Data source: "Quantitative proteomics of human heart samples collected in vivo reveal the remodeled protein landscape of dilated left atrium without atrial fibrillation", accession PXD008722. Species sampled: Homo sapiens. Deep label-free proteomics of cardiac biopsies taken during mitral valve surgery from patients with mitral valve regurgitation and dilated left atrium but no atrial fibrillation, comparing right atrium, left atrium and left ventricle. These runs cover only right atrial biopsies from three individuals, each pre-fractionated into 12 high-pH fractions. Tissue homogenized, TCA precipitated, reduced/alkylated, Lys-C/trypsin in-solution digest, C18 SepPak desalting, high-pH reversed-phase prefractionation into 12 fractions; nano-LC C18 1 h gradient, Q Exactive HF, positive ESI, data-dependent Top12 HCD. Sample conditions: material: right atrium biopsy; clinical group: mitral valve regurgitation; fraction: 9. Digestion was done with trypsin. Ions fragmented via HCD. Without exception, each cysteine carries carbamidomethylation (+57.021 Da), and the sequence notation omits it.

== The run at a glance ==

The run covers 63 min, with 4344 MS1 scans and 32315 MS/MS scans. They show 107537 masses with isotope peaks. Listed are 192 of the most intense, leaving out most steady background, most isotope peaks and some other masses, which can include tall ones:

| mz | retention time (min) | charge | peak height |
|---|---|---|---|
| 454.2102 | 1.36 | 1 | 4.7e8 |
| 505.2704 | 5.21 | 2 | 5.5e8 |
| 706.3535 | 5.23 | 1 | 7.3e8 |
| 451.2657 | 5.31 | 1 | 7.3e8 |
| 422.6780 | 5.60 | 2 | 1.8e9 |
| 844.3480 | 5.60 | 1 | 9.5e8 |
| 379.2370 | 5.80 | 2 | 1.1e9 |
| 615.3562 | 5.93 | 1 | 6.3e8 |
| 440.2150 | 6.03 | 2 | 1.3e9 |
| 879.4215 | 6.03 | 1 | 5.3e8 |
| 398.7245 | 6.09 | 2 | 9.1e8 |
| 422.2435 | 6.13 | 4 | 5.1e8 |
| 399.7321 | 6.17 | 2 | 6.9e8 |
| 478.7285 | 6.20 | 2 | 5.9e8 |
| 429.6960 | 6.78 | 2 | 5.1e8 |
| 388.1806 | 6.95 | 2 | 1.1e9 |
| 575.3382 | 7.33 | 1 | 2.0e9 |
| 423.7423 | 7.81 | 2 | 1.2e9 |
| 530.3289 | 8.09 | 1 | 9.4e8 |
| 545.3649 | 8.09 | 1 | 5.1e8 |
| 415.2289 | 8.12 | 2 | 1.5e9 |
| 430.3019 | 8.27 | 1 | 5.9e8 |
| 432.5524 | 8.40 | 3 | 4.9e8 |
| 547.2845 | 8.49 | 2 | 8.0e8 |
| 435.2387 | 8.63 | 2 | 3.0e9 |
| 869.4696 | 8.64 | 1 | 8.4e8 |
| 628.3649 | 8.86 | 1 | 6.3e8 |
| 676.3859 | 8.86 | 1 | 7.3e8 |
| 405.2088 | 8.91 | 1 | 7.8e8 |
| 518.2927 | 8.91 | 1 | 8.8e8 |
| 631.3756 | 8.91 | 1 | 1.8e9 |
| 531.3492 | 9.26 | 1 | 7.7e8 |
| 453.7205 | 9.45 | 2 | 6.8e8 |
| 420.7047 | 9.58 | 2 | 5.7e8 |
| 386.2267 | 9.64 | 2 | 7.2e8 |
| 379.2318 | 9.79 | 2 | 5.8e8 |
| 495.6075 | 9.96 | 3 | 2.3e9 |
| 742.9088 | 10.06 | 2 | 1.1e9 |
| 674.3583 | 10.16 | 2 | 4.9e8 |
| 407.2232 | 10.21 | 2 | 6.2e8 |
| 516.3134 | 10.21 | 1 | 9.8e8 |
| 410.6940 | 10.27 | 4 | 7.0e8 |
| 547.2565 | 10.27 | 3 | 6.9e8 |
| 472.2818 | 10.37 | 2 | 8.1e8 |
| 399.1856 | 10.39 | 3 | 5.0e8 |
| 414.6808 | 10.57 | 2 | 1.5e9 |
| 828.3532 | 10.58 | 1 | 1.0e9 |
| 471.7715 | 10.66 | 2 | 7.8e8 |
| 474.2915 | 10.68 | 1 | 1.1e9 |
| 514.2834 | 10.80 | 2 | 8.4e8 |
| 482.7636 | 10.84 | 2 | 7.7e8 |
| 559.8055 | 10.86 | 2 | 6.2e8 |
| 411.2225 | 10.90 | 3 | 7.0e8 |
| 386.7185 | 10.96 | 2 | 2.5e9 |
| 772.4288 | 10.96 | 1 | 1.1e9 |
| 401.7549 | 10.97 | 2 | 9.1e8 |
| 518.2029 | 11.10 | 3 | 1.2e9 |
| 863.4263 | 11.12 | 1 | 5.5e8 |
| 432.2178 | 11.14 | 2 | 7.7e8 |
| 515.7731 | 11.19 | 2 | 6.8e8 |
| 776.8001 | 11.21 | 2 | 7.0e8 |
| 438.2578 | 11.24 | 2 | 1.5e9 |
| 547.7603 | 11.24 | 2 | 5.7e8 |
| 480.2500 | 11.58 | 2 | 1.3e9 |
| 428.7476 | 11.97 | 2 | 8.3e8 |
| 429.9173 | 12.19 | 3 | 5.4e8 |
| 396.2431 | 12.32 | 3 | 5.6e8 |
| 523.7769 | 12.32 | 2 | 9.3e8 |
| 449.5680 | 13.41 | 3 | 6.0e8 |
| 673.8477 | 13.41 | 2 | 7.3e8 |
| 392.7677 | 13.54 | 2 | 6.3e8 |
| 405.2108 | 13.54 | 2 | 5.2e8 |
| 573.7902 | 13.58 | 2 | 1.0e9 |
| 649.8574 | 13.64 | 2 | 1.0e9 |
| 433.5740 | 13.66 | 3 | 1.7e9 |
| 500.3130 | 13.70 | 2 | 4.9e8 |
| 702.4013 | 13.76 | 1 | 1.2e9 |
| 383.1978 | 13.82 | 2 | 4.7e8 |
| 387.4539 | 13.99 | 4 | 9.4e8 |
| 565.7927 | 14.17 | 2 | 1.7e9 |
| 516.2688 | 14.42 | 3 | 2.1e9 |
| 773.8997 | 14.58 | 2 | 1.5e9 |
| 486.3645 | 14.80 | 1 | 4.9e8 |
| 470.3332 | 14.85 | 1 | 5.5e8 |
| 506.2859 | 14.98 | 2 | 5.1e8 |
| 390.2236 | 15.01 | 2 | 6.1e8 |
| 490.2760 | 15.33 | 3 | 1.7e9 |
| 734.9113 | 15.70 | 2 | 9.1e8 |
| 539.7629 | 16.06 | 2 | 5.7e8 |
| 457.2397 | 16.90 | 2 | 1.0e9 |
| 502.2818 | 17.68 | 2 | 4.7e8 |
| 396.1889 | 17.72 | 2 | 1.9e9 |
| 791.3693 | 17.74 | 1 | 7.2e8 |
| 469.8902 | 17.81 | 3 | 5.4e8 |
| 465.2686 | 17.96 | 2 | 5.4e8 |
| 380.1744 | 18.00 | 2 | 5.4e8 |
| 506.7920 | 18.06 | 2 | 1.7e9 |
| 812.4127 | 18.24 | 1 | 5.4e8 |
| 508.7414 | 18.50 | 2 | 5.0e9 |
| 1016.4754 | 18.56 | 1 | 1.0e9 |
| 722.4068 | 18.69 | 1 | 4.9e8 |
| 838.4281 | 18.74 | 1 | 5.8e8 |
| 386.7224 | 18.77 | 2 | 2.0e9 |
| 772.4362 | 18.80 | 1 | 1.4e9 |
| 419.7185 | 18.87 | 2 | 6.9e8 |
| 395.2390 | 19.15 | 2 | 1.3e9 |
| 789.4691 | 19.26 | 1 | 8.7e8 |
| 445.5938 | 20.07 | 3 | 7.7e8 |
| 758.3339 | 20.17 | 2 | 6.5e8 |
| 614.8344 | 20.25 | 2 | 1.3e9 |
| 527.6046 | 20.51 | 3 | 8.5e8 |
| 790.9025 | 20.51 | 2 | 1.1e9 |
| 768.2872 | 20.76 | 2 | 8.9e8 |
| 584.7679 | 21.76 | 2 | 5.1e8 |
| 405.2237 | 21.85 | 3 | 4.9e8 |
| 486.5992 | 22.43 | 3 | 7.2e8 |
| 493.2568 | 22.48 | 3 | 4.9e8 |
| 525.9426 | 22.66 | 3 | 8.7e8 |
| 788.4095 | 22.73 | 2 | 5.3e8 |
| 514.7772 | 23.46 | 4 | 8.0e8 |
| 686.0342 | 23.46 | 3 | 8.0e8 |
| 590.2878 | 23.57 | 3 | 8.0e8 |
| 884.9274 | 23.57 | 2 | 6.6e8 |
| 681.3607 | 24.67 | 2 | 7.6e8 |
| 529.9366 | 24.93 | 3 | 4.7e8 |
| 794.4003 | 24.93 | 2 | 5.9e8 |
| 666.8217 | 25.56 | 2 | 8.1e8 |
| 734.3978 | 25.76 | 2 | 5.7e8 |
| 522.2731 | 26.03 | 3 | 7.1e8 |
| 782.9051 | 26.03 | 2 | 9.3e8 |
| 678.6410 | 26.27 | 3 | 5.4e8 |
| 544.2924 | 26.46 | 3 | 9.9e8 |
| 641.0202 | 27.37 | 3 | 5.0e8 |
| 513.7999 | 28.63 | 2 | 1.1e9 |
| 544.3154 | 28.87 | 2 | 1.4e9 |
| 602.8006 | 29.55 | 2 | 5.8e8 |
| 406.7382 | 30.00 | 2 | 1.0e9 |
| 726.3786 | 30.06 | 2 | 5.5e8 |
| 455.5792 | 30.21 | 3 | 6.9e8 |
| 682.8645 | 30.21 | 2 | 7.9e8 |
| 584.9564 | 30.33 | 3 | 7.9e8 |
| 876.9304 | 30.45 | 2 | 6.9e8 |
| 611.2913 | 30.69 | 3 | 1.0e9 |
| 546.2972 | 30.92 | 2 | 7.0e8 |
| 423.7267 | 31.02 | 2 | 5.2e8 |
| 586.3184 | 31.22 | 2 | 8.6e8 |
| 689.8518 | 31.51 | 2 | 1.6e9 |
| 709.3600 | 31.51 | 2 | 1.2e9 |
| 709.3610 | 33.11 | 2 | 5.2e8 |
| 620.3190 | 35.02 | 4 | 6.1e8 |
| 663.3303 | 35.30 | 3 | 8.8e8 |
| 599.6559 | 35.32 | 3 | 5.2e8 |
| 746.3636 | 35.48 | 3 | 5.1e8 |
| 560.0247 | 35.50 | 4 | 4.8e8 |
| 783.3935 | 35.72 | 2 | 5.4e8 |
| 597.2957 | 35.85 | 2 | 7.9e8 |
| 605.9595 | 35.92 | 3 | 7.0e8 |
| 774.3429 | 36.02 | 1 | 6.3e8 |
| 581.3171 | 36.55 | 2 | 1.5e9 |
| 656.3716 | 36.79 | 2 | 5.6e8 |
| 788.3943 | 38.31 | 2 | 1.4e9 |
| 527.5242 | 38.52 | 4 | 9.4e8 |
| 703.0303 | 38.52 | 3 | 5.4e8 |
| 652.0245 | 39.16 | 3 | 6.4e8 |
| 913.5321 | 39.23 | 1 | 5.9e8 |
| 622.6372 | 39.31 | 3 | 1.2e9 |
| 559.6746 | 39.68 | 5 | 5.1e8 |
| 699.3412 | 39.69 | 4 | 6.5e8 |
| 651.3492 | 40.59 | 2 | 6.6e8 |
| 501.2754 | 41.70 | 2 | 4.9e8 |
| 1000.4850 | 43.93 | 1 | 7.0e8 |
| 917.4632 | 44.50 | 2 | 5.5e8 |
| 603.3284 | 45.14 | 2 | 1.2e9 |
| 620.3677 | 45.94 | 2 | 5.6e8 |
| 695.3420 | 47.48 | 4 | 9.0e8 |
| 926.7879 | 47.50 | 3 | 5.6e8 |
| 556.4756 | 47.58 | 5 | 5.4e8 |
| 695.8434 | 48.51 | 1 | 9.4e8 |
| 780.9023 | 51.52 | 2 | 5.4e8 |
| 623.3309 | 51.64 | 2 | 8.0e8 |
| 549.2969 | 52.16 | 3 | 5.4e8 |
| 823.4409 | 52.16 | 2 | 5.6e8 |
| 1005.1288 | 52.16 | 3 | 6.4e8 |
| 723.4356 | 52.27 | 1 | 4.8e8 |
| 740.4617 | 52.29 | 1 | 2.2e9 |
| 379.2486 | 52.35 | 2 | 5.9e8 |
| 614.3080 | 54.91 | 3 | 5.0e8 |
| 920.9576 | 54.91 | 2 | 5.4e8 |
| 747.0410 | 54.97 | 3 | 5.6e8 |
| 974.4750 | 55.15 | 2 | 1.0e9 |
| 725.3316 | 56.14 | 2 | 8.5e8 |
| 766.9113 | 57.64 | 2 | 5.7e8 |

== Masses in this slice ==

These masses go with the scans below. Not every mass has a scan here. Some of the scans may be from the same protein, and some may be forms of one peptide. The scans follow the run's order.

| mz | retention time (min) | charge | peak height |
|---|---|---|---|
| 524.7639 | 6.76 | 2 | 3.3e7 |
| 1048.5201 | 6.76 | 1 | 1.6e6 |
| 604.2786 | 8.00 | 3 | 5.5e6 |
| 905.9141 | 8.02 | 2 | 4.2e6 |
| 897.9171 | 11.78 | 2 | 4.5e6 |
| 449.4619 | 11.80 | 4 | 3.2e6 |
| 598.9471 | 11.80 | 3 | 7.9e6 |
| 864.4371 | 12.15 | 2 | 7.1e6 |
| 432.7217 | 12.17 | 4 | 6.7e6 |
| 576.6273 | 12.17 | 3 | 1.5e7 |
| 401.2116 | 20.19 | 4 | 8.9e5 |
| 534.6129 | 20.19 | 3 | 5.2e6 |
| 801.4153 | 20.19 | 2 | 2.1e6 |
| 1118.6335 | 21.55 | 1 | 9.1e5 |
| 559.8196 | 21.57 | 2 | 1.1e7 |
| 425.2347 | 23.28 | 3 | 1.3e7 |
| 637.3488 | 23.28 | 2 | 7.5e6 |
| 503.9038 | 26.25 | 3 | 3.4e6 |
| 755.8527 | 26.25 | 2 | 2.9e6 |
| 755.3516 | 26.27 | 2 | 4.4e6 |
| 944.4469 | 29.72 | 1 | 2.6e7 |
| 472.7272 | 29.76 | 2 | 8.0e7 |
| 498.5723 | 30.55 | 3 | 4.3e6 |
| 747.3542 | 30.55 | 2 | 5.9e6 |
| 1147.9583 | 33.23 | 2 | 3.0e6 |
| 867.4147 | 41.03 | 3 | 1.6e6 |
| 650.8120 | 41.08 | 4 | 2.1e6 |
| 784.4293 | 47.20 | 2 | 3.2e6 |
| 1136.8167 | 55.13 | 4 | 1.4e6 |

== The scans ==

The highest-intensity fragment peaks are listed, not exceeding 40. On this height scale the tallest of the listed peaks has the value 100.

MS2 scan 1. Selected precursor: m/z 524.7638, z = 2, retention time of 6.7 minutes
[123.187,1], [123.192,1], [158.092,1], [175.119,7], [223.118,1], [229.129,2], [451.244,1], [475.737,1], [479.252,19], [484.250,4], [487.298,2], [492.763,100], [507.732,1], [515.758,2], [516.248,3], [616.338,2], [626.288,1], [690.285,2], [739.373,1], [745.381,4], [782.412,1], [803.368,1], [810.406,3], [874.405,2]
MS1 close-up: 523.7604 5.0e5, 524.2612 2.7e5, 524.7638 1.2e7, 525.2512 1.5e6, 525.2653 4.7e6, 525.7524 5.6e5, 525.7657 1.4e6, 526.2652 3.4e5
Shortlist:
- M(ox)REEQLAR (secure)
Source protein: MAP7 domain-containing protein 1 (MAP7D1, Q3KQU3)
Interpreted peaks: 492.76 = precursor-CH4SO²⁺ | 175.12 = y(1) | 745.38 = y(6) | 810.41 = b(7)-CH4SO | 516.25 = precursor-NH3²⁺ | 487.30 = y(4) | 616.34 = y(5) | 874.41 = b(7) | 690.29 = b(5) | 229.13 = y(2)-NH3 | 515.76 = precursor-H2O²⁺ | 739.37 = b(6)-CH4SO | 158.09 = y(1)-NH3 | 626.29 = b(5)-CH4SO | 451.24 = y(7)²⁺ | 803.37 = b(6)

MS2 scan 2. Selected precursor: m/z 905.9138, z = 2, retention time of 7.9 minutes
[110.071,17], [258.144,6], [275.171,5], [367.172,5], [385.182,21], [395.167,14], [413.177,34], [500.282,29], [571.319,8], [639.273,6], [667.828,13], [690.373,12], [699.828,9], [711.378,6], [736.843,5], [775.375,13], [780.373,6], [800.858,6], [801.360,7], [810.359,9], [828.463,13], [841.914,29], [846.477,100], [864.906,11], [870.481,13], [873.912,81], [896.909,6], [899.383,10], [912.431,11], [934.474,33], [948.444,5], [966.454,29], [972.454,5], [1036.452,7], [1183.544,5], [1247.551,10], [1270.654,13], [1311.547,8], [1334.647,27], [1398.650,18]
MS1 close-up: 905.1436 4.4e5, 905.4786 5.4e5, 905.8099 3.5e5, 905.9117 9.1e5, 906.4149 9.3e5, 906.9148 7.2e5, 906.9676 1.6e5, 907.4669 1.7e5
Shortlist:
- TSSHPEM(ox)LHGM(ox)APQQK (probable)
Source protein: Muscular LMNA-interacting protein (MLIP, Q5VWP3)
Interpreted peaks: 873.91 = precursor-CH4SO²⁺ | 413.18 = b(4) | 500.28 = y(4) | 1334.65 = y(12)-CH4SO | 385.18 = a(4) | 1398.65 = y(12) | 110.07 = immonium H | 395.17 = b(4)-H2O | 775.38 = y(7) | 667.83 = y(12)-CH4SO²⁺ | 912.43 = y(8) | 1247.55 = b(12)-CH4SO | 899.38 = b(8) | 699.83 = y(12)²⁺ | 1311.55 = b(12) | 571.32 = y(5) | 1036.45 = b(9) | 896.91 = precursor-H2O²⁺ | 711.38 = y(7)-CH4SO | 258.14 = y(2)-NH3 | 639.27 = b(6) | 275.17 = y(2) | 972.45 = b(9)-CH4SO

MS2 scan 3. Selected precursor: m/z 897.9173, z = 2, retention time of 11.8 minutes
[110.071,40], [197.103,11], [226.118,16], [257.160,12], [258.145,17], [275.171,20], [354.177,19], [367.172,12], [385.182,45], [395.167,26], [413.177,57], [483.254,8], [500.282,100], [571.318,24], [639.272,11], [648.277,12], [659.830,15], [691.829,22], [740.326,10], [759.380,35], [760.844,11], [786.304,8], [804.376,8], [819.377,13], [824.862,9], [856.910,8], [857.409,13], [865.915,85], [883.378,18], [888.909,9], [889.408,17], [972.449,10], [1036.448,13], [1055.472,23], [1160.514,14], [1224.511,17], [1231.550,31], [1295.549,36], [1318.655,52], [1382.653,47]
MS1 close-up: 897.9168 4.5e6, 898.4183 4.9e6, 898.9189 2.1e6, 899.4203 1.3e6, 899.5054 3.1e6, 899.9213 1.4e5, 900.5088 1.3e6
Relative to scan 2, the neutral mass is about 15.99 Da lighter. Shared peaks include that scan's b(4), b(6), b(9), y(2), y(4) and y(5). Shifted by that mass, divided by the ion's charge: scan 2's b(12) to 1295.55, y(7) to 759.38, y(12) to 1382.65, y(12)²⁺ to 691.83.
Shortlist:
- TSSHPEM(ox)LHGMAPQQK (secure)
Source protein: Muscular LMNA-interacting protein (MLIP, Q5VWP3)
Interpreted peaks: 500.28 = y(4) | 865.92 = precursor-CH4SO²⁺ | 413.18 = b(4) | 1318.66 = y(12)-CH4SO | 1382.65 = y(12) | 385.18 = a(4) | 110.07 = immonium H | 1295.55 = b(12) | 759.38 = y(7) | 1231.55 = b(12)-CH4SO | 395.17 = b(4)-H2O | 571.32 = y(5) | 691.83 = y(12)²⁺ | 275.17 = y(2) | 354.18 = internal PQQ | 258.15 = y(2)-NH3 | 1224.51 = b(11) | 889.41 = precursor-NH3²⁺ | 226.12 = internal PQ | 659.83 = y(12)-CH4SO²⁺ | 1160.51 = b(11)-CH4SO | 1036.45 = b(9) | 648.28 = b(12)²⁺ | 257.16 = y(2)-H2O | 639.27 = b(6) | 972.45 = b(9)-CH4SO | 888.91 = precursor-H2O²⁺ | 824.86 = b(15)²⁺ | 483.25 = y(4)-NH3 | 786.30 = b(7)

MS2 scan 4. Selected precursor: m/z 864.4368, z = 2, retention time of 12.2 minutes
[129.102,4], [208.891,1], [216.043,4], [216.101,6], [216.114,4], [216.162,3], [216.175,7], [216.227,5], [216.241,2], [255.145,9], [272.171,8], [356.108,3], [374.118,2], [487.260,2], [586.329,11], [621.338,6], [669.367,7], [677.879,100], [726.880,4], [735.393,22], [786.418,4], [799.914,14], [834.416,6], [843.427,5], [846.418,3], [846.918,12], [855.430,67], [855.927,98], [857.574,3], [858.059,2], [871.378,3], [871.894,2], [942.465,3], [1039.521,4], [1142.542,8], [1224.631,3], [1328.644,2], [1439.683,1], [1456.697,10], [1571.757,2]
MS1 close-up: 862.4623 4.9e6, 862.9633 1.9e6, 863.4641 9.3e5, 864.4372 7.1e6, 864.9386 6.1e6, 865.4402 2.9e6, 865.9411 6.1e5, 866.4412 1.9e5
Shortlist:
- EEDIGKNRAEVSQPR (secure)
Source protein: Ubiquitin-like modifier-activating enzyme 1 (UBA1, P22314)
Interpreted peaks: 677.88 = y(12)²⁺ | 855.93 = precursor-NH3²⁺ | 855.43 = precursor-H2O²⁺ | 735.39 = y(13)²⁺ | 799.91 = y(14)²⁺ | 586.33 = y(5) | 1456.70 = b(13) | 255.15 = y(2)-NH3 | 1142.54 = b(10) | 272.17 = y(2) | 669.37 = y(12)-NH3²⁺ | 621.34 = y(11)²⁺ | 1039.52 = y(9)-NH3 | 726.88 = y(13)-NH3²⁺ | 1224.63 = y(11)-NH3 | 942.47 = b(8) | 356.11 = b(3)-H2O | 1328.64 = b(12) | 487.26 = y(4) | 374.12 = b(3) | 1439.68 = b(13)-NH3

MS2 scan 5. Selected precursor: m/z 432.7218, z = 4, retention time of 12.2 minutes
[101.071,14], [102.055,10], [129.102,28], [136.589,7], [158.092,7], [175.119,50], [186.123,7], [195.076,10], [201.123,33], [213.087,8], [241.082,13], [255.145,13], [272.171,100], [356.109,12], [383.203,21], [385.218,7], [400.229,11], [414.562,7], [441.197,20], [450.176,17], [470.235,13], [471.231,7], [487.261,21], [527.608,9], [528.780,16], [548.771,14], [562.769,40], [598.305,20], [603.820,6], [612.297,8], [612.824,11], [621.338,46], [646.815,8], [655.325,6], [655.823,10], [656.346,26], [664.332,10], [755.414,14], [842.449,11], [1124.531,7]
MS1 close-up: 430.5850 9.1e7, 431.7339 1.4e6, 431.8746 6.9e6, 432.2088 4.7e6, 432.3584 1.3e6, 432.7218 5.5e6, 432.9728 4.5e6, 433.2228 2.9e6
The same neutral mass as scan 4, in a different charge state and at about the same time. Shared peaks include that scan's y(2), y(4) and y(11)²⁺.
Shortlist:
- EEDIGKNRAEVSQPR (probable)
Source protein: Ubiquitin-like modifier-activating enzyme 1 (UBA1, P22314)
Interpreted peaks: 272.17 = y(2) | 175.12 = y(1) | 621.34 = y(11)²⁺ | 562.77 = b(10)-H2O²⁺ | 487.26 = y(4) | 383.20 = y(3)-NH3 | 528.78 = y(9)²⁺ | 101.07 = immonium Q | 241.08 = b(2)-H2O | 470.24 = y(4)-NH3 | 255.15 = y(2)-NH3 | 356.11 = b(3)-H2O | 400.23 = y(3) | 612.82 = y(11)-NH3²⁺ | 655.82 = b(12)-H2O²⁺ | 102.06 = a(1) | 612.30 = b(11)-H2O²⁺ | 186.12 = internal GK | 158.09 = y(1)-NH3 | 414.56 = y(11)³⁺ | 136.59 = y(2)²⁺ | 471.23 = internal NRAE | 1124.53 = b(10)-H2O

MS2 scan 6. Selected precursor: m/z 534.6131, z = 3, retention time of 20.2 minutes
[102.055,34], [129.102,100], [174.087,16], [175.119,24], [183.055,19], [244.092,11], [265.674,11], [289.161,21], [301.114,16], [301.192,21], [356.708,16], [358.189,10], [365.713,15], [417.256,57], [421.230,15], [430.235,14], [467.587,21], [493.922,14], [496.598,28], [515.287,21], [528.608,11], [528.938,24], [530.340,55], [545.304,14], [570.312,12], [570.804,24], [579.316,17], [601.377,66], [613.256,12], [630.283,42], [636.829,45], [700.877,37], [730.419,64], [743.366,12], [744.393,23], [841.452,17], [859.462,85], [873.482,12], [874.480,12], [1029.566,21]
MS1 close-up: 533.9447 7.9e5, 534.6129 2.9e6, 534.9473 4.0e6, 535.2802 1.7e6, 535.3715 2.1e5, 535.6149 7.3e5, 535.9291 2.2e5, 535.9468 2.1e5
Shortlist:
- NSKN(deam)QGIEEALKNR (probable)
Source protein: Vinculin (VCL, P18206)
Interpreted peaks: 859.46 = y(7) | 601.38 = y(5) | 730.42 = y(6) | 417.26 = y(3) | 530.34 = y(4) | 636.83 = y(11)²⁺ | 630.28 = b(6) | 700.88 = y(12)²⁺ | 102.06 = immonium E | 496.60 = y(13)³⁺ | 175.12 = y(1) | 528.94 = precursor-NH3³⁺ | 570.80 = y(10)-NH3²⁺ | 744.39 = y(13)²⁺ | 467.59 = y(12)³⁺ | 515.29 = y(9)²⁺ | 301.19 = y(5)²⁺ | 289.16 = y(2) | 1029.57 = y(9) | 579.32 = y(10)²⁺ | 841.45 = y(7)-H2O | 174.09 = a(2) | 301.11 = internal N(deam)QG | 356.71 = y(6)-H2O²⁺ | 365.71 = y(6)²⁺ | 421.23 = y(7)-H2O²⁺ | 430.24 = y(7)²⁺ | 570.31 = y(10)-H2O²⁺ | 613.26 = b(6)-NH3 | 743.37 = b(7) | 244.09 = internal N(deam)Q | 528.61 = precursor-H2O³⁺ | 265.67 = y(4)²⁺

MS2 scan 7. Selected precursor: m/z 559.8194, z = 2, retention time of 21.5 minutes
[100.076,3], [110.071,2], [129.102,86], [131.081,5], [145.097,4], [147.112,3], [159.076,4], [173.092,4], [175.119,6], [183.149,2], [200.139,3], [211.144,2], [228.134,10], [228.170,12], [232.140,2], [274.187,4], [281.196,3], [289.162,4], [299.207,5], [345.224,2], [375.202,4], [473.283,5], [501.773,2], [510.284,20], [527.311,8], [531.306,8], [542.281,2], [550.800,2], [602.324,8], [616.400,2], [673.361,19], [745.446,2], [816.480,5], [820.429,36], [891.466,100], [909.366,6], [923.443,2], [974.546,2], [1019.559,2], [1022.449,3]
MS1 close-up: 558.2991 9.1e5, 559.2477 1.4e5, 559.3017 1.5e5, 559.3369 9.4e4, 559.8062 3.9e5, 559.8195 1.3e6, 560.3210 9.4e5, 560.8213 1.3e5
Shortlist:
- VKAFAEQLGR (secure)
Source protein: Probable D-lactate dehydrogenase, mitochondrial (LDHD, Q86WU2)
Interpreted peaks: 891.47 = y(8) | 820.43 = y(7) | 510.28 = y(9)²⁺ | 673.36 = y(6) | 228.17 = b(2) | 602.32 = y(5) | 175.12 = y(1) | 299.21 = b(3) | 473.28 = y(4) | 200.14 = internal KA | 281.20 = b(3)-H2O | 1019.56 = y(9) | 232.14 = y(2) | 211.14 = b(2)-NH3 | 345.22 = y(3) | 501.77 = y(9)-NH3²⁺

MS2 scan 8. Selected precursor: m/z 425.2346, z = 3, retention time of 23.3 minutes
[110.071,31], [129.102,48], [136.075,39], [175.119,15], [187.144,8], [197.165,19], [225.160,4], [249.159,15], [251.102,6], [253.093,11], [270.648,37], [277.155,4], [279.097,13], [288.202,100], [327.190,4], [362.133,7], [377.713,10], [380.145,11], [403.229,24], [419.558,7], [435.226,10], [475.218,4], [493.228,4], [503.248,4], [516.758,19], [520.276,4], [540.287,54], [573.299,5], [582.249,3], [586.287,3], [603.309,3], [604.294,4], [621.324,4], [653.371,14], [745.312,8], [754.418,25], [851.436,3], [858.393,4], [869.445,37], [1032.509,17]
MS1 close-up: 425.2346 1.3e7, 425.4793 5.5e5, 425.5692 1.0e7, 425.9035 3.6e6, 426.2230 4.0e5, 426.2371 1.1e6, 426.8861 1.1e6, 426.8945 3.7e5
Shortlist:
- KIYDTIHDIR (secure)
Source protein: Catenin alpha-3 (CTNNA3, Q9UI47)
Interpreted peaks: 288.20 = y(2) | 540.29 = y(4) | 136.08 = immonium Y | 270.65 = y(4)²⁺ | 869.45 = y(7) | 110.07 = immonium H | 754.42 = y(6) | 403.23 = y(3) | 516.76 = y(8)²⁺ | 1032.51 = y(8) | 249.16 = internal IY-CO | 175.12 = y(1) | 653.37 = y(5) | 279.10 = internal YD | 253.09 = internal HD | 380.15 = internal YDT | 435.23 = y(7)²⁺ | 377.71 = y(6)²⁺ | 362.13 = internal YDT-H2O | 419.56 = precursor-NH3³⁺ | 251.10 = internal YD-CO | 573.30 = y(9)²⁺ | 621.32 = b(5) | 225.16 = b(2)-NH3 | 277.16 = internal IY | 327.19 = y(5)²⁺ | 503.25 = b(4)-NH3 | 604.29 = b(5)-NH3 | 493.23 = internal IYDT | 520.28 = b(4) | 851.44 = y(7)-H2O | 603.31 = b(5)-H2O

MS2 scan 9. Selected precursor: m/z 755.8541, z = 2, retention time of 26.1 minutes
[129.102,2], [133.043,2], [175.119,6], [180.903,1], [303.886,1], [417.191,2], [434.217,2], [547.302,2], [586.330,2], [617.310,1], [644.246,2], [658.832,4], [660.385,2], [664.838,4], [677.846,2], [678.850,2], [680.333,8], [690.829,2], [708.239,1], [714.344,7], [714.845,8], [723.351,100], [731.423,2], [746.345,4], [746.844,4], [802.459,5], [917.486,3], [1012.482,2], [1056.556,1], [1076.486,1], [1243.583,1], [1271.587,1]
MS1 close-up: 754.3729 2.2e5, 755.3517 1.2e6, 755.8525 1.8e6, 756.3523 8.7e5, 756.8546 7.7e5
Shortlist:
- EM(ox)CRDAALLCVR isolated at M+1 (secure)
Source protein: Outer mitochondrial transmembrane helix translocase (ATAD1, Q8NBU5)
Interpreted peaks: 723.35 = precursor-CH4SO²⁺ | 175.12 = y(1) | 802.46 = y(7) | 746.84 = precursor-NH3²⁺ | 746.35 = precursor-H2O²⁺ | 658.83 = y(11)-CH4SO²⁺ | 917.49 = y(8) | 547.30 = y(4) | 1012.48 = b(9)-CH4SO | 417.19 = y(3)-NH3 | 731.42 = y(6) | 690.83 = y(11)²⁺ | 434.22 = y(3) | 660.39 = y(5) | 644.25 = b(5)-CH4SO | 133.04 = immonium C(cam) | 617.31 = y(10)²⁺ | 1271.59 = b(11)-CH4SO | 708.24 = b(5) | 1076.49 = b(9) | 1056.56 = y(9)-NH3

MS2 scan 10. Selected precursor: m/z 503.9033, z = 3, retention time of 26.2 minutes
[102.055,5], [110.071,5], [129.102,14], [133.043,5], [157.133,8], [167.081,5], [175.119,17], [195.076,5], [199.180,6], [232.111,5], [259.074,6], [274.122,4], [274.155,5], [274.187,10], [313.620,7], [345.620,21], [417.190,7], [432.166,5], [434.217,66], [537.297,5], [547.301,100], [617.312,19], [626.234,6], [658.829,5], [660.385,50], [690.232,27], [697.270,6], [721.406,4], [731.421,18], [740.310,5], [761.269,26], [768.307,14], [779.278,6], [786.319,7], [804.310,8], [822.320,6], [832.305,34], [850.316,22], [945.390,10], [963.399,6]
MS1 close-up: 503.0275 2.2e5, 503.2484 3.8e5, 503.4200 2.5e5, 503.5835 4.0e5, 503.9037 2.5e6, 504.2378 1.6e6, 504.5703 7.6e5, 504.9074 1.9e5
Shortlist:
- EM(ox)CRDAALLCVR (secure)
Source protein: Outer mitochondrial transmembrane helix translocase (ATAD1, Q8NBU5)
Interpreted peaks: 547.30 = y(4) | 434.22 = y(3) | 660.39 = y(5) | 832.31 = b(7)-H2O | 690.23 = b(5)-H2O | 761.27 = b(6)-H2O | 850.32 = b(7) | 345.62 = b(5)-H2O²⁺ | 617.31 = y(10)²⁺ | 731.42 = y(6) | 175.12 = y(1) | 274.19 = y(2) | 945.39 = b(8)-H2O | 786.32 = b(7)-CH4SO | 417.19 = y(3)-NH3 | 259.07 = b(2)-H2O | 822.32 = a(7) | 963.40 = b(8) | 779.28 = b(6) | 102.06 = a(1) | 432.17 = internal CRD | 133.04 = immonium C(cam) | 274.16 = y(4)²⁺ | 537.30 = y(9)²⁺ | 274.12 = internal LC

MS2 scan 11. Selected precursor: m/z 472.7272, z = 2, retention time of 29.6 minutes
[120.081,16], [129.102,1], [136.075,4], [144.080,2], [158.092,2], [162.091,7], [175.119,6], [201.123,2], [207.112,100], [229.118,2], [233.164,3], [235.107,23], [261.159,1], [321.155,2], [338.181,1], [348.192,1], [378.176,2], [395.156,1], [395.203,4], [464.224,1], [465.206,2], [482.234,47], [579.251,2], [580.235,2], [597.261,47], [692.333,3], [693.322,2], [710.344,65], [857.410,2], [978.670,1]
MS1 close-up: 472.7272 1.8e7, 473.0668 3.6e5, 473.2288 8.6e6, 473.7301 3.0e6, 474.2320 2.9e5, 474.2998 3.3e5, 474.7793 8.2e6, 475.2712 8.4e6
Shortlist:
- SFLDSGYR (secure)
Source protein: Vinculin (VCL, P18206)
Interpreted peaks: 207.11 = a(2) | 710.34 = y(6) | 597.26 = y(5) | 482.23 = y(4) | 235.11 = b(2) | 120.08 = immonium F | 175.12 = y(1) | 395.20 = y(3) | 136.08 = immonium Y | 233.16 = internal FL-CO | 692.33 = y(6)-H2O | 579.25 = y(5)-H2O | 465.21 = y(4)-NH3 | 321.16 = y(2)-NH3 | 229.12 = internal LD | 580.24 = y(5)-NH3 | 158.09 = y(1)-NH3 | 378.18 = y(3)-NH3 | 693.32 = y(6)-NH3 | 857.41 = y(7) | 201.12 = internal LD-CO | 338.18 = y(2) | 348.19 = b(3) | 464.22 = y(4)-H2O | 261.16 = internal FL

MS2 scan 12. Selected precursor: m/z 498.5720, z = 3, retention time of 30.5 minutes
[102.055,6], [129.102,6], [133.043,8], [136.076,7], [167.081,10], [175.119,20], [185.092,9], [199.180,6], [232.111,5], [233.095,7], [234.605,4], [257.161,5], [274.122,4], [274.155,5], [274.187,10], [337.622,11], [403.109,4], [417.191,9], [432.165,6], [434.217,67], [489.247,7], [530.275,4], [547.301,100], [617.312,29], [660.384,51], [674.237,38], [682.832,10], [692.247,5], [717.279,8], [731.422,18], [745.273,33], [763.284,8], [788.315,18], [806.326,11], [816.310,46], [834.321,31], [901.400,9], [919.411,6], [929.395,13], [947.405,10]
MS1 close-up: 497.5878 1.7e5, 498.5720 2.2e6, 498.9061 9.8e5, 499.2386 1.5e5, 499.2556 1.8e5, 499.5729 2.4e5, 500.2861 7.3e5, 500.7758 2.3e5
Against scan 10, this peptide measures about 15.99 Da lighter. Shared peaks include scan 10's y(1), y(2), y(3), y(4), y(4)²⁺, y(5), y(6) and y(10)²⁺. Moved by the same mass: that scan's b(6) to 763.28, b(7) to 834.32, b(8) to 947.41.
Shortlist:
- EMCRDAALLCVR (secure)
Source protein: Outer mitochondrial transmembrane helix translocase (ATAD1, Q8NBU5)
Interpreted peaks: 547.30 = y(4) | 434.22 = y(3) | 660.38 = y(5) | 816.31 = b(7)-H2O | 674.24 = b(5)-H2O | 745.27 = b(6)-H2O | 834.32 = b(7) | 617.31 = y(10)²⁺ | 175.12 = y(1) | 731.42 = y(6) | 929.40 = b(8)-H2O | 337.62 = b(5)-H2O²⁺ | 806.33 = a(7) | 682.83 = y(11)²⁺ | 274.19 = y(2) | 947.41 = b(8) | 417.19 = y(3)-NH3 | 133.04 = immonium C(cam) | 763.28 = b(6) | 233.10 = a(2) | 432.17 = internal CRD | 102.06 = a(1) | 919.41 = a(8) | 274.16 = y(4)²⁺ | 257.16 = y(2)-NH3 | 692.25 = b(5) | 403.11 = b(3)-H2O | 274.12 = internal LC | 530.28 = y(4)-NH3

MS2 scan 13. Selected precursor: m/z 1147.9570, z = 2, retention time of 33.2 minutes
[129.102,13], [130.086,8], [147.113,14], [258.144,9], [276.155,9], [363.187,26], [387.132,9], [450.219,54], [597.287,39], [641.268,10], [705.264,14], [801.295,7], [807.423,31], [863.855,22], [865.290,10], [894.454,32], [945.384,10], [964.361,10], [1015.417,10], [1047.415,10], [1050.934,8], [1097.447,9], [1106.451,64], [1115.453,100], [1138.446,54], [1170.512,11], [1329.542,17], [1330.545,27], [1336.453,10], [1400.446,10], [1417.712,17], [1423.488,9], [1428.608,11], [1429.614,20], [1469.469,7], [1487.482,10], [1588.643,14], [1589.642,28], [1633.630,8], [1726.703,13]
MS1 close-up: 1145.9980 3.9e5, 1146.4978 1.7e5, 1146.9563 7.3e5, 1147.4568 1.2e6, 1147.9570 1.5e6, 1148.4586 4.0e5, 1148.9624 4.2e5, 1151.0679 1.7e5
Shortlist:
- EAGM(ox)YHCVCCDSPLFSSEK isolated at M+2 (secure)
Source protein: Methionine-R-sulfoxide reductase B2, mitochondrial (MSRB2, Q9Y3D2)
Interpreted peaks: 450.22 = y(4) | 1138.45 = precursor-NH3²⁺ | 597.29 = y(5) | 894.45 = y(8) | 807.42 = y(7) | 1589.64 = y(13) 13C | 1330.55 = y(11) 13C | 363.19 = y(3) | 1429.61 = y(12) 13C | 1329.54 = y(11) | 147.11 = y(1) | 705.26 = b(6) | 1588.64 = y(13) | 129.10 = y(1)-H2O | 1428.61 = y(12) | 641.27 = b(6)-CH4SO | 865.29 = b(7) | 964.36 = b(8) | 258.14 = y(2)-H2O | 276.16 = y(2) | 387.13 = b(4)-H2O | 130.09 = y(1)-NH3 | 801.30 = b(7)-CH4SO

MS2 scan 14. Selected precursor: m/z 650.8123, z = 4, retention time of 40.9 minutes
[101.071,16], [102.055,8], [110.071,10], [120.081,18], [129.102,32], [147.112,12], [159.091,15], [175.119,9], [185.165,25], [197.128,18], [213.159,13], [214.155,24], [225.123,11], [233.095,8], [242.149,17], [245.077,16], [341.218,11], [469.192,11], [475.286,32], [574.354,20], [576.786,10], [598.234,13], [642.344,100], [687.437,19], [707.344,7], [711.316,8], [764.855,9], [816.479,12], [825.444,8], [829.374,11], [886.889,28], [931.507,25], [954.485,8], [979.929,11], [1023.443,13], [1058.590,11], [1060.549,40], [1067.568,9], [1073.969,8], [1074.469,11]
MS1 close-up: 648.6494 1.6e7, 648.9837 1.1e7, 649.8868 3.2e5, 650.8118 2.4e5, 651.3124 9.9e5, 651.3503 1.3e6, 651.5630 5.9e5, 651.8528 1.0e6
Shortlist:
- VLQLTSWDEDAW(kyn)ASKDTEAM(ox)KR (probable)
Source protein: Vinculin (VCL, P18206)
Interpreted peaks: 886.89 = y(15)²⁺ | 185.17 = a(2) | 101.07 = immonium Q | 159.09 = immonium W | 213.16 = b(2) | 1023.44 = y(17)²⁺ | 1074.47 = y(18)²⁺ 13C | 341.22 = b(3) | 979.93 = y(16)²⁺ | 829.37 = y(14)²⁺ | 576.79 = y(10)²⁺ | 175.12 = y(1) | 764.86 = y(13)²⁺ | 102.06 = immonium E | 1073.97 = y(18)²⁺ | 707.34 = y(12)²⁺

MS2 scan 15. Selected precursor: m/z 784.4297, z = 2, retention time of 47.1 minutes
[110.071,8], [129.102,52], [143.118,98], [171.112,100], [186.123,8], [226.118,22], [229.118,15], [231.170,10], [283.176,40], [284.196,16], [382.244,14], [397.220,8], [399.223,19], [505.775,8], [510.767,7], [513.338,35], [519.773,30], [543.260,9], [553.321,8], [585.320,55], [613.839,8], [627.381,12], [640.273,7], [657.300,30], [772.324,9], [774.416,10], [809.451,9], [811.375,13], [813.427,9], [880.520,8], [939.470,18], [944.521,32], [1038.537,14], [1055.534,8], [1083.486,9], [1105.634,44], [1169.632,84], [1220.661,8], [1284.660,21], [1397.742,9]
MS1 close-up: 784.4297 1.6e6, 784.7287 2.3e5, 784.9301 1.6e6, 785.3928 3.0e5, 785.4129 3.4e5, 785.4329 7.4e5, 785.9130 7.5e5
Shortlist:
- AVLDPQGLM(ox)NPGKVL (secure)
Source protein: Probable D-lactate dehydrogenase, mitochondrial (LDHD, Q86WU2)
Interpreted peaks: 171.11 = b(2) | 143.12 = a(2) | 1169.63 = y(11) | 585.32 = y(11)²⁺ | 1105.63 = y(11)-CH4SO | 283.18 = internal PGK | 513.34 = y(5) | 944.52 = y(9) | 657.30 = internal PQGLM(ox)N | 226.12 = internal PQ | 1284.66 = y(12) | 399.22 = b(4) | 284.20 = b(3) | 229.12 = internal LD | 382.24 = internal PGKV | 627.38 = y(6) | 774.42 = y(7) | 231.17 = y(2) | 543.26 = internal PQGLM(ox) | 1397.74 = y(13) | 1220.66 = y(12)-CH4SO | 186.12 = internal GK | 880.52 = y(9)-CH4SO | 553.32 = y(11)-CH4SO²⁺ | 397.22 = internal NPGK

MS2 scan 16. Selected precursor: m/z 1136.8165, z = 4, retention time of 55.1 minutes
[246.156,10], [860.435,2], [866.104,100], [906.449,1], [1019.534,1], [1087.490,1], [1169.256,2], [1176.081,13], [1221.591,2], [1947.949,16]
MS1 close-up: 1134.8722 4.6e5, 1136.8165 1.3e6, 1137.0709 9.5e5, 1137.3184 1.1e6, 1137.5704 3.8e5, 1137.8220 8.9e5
Shortlist: not identified

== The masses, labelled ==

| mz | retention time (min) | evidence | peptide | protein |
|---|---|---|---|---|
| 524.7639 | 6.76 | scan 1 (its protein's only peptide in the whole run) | M(ox)REEQLAR | MAP7D1 (rests on one peptide) |
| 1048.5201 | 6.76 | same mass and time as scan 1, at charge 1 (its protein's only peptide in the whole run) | M(ox)REEQLAR | MAP7D1 (rests on one peptide) |
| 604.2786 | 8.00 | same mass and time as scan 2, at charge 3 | TSSHPEM(ox)LHGM(ox)APQQK | MLIP |
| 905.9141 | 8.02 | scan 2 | TSSHPEM(ox)LHGM(ox)APQQK | MLIP |
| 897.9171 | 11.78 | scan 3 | TSSHPEM(ox)LHGMAPQQK | MLIP |
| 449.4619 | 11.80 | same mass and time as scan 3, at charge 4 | TSSHPEM(ox)LHGMAPQQK | MLIP |
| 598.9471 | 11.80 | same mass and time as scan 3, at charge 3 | TSSHPEM(ox)LHGMAPQQK | MLIP |
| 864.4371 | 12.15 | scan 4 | EEDIGKNRAEVSQPR | UBA1 |
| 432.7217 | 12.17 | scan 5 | EEDIGKNRAEVSQPR | UBA1 |
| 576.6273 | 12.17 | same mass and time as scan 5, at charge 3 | EEDIGKNRAEVSQPR | UBA1 |
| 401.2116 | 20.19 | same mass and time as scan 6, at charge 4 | NSKN(deam)QGIEEALKNR | VCL |
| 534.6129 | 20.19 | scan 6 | NSKN(deam)QGIEEALKNR | VCL |
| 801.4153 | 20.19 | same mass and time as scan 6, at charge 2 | NSKN(deam)QGIEEALKNR | VCL |
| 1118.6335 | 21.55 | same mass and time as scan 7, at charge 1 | VKAFAEQLGR | LDHD |
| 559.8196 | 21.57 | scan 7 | VKAFAEQLGR | LDHD |
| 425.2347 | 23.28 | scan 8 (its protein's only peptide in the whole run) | KIYDTIHDIR | CTNNA3 (rests on one peptide) |
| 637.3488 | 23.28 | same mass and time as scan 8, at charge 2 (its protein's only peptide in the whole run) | KIYDTIHDIR | CTNNA3 (rests on one peptide) |
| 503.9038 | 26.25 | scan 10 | EM(ox)CRDAALLCVR | ATAD1 |
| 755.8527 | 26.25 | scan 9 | EM(ox)CRDAALLCVR isolated at M+1 | ATAD1 |
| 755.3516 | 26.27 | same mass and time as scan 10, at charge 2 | EM(ox)CRDAALLCVR | ATAD1 |
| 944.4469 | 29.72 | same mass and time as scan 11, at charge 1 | SFLDSGYR | VCL |
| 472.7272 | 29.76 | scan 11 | SFLDSGYR | VCL |
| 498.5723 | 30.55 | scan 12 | EMCRDAALLCVR | ATAD1 |
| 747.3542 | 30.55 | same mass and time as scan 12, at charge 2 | EMCRDAALLCVR | ATAD1 |
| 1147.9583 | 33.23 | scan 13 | EAGM(ox)YHCVCCDSPLFSSEK isolated at M+2 | MSRB2 |
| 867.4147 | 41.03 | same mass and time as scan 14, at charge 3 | VLQLTSWDEDAW(kyn)ASKDTEAM(ox)KR | VCL |
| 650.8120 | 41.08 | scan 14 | VLQLTSWDEDAW(kyn)ASKDTEAM(ox)KR | VCL |
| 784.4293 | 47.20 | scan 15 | AVLDPQGLM(ox)NPGKVL | LDHD |
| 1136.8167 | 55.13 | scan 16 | unassigned | - |

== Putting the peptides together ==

- Scans 6, 11 and 14: 3 peptides of Vinculin (VCL, P18206). These scans cover residues 217-230, 247-268 and 816-823 of its 1134 residues.
- Scans 7 and 15: 2 peptides of Probable D-lactate dehydrogenase, mitochondrial (LDHD, Q86WU2). These scans cover residues 444-453 and 493-507 of its 507 residues.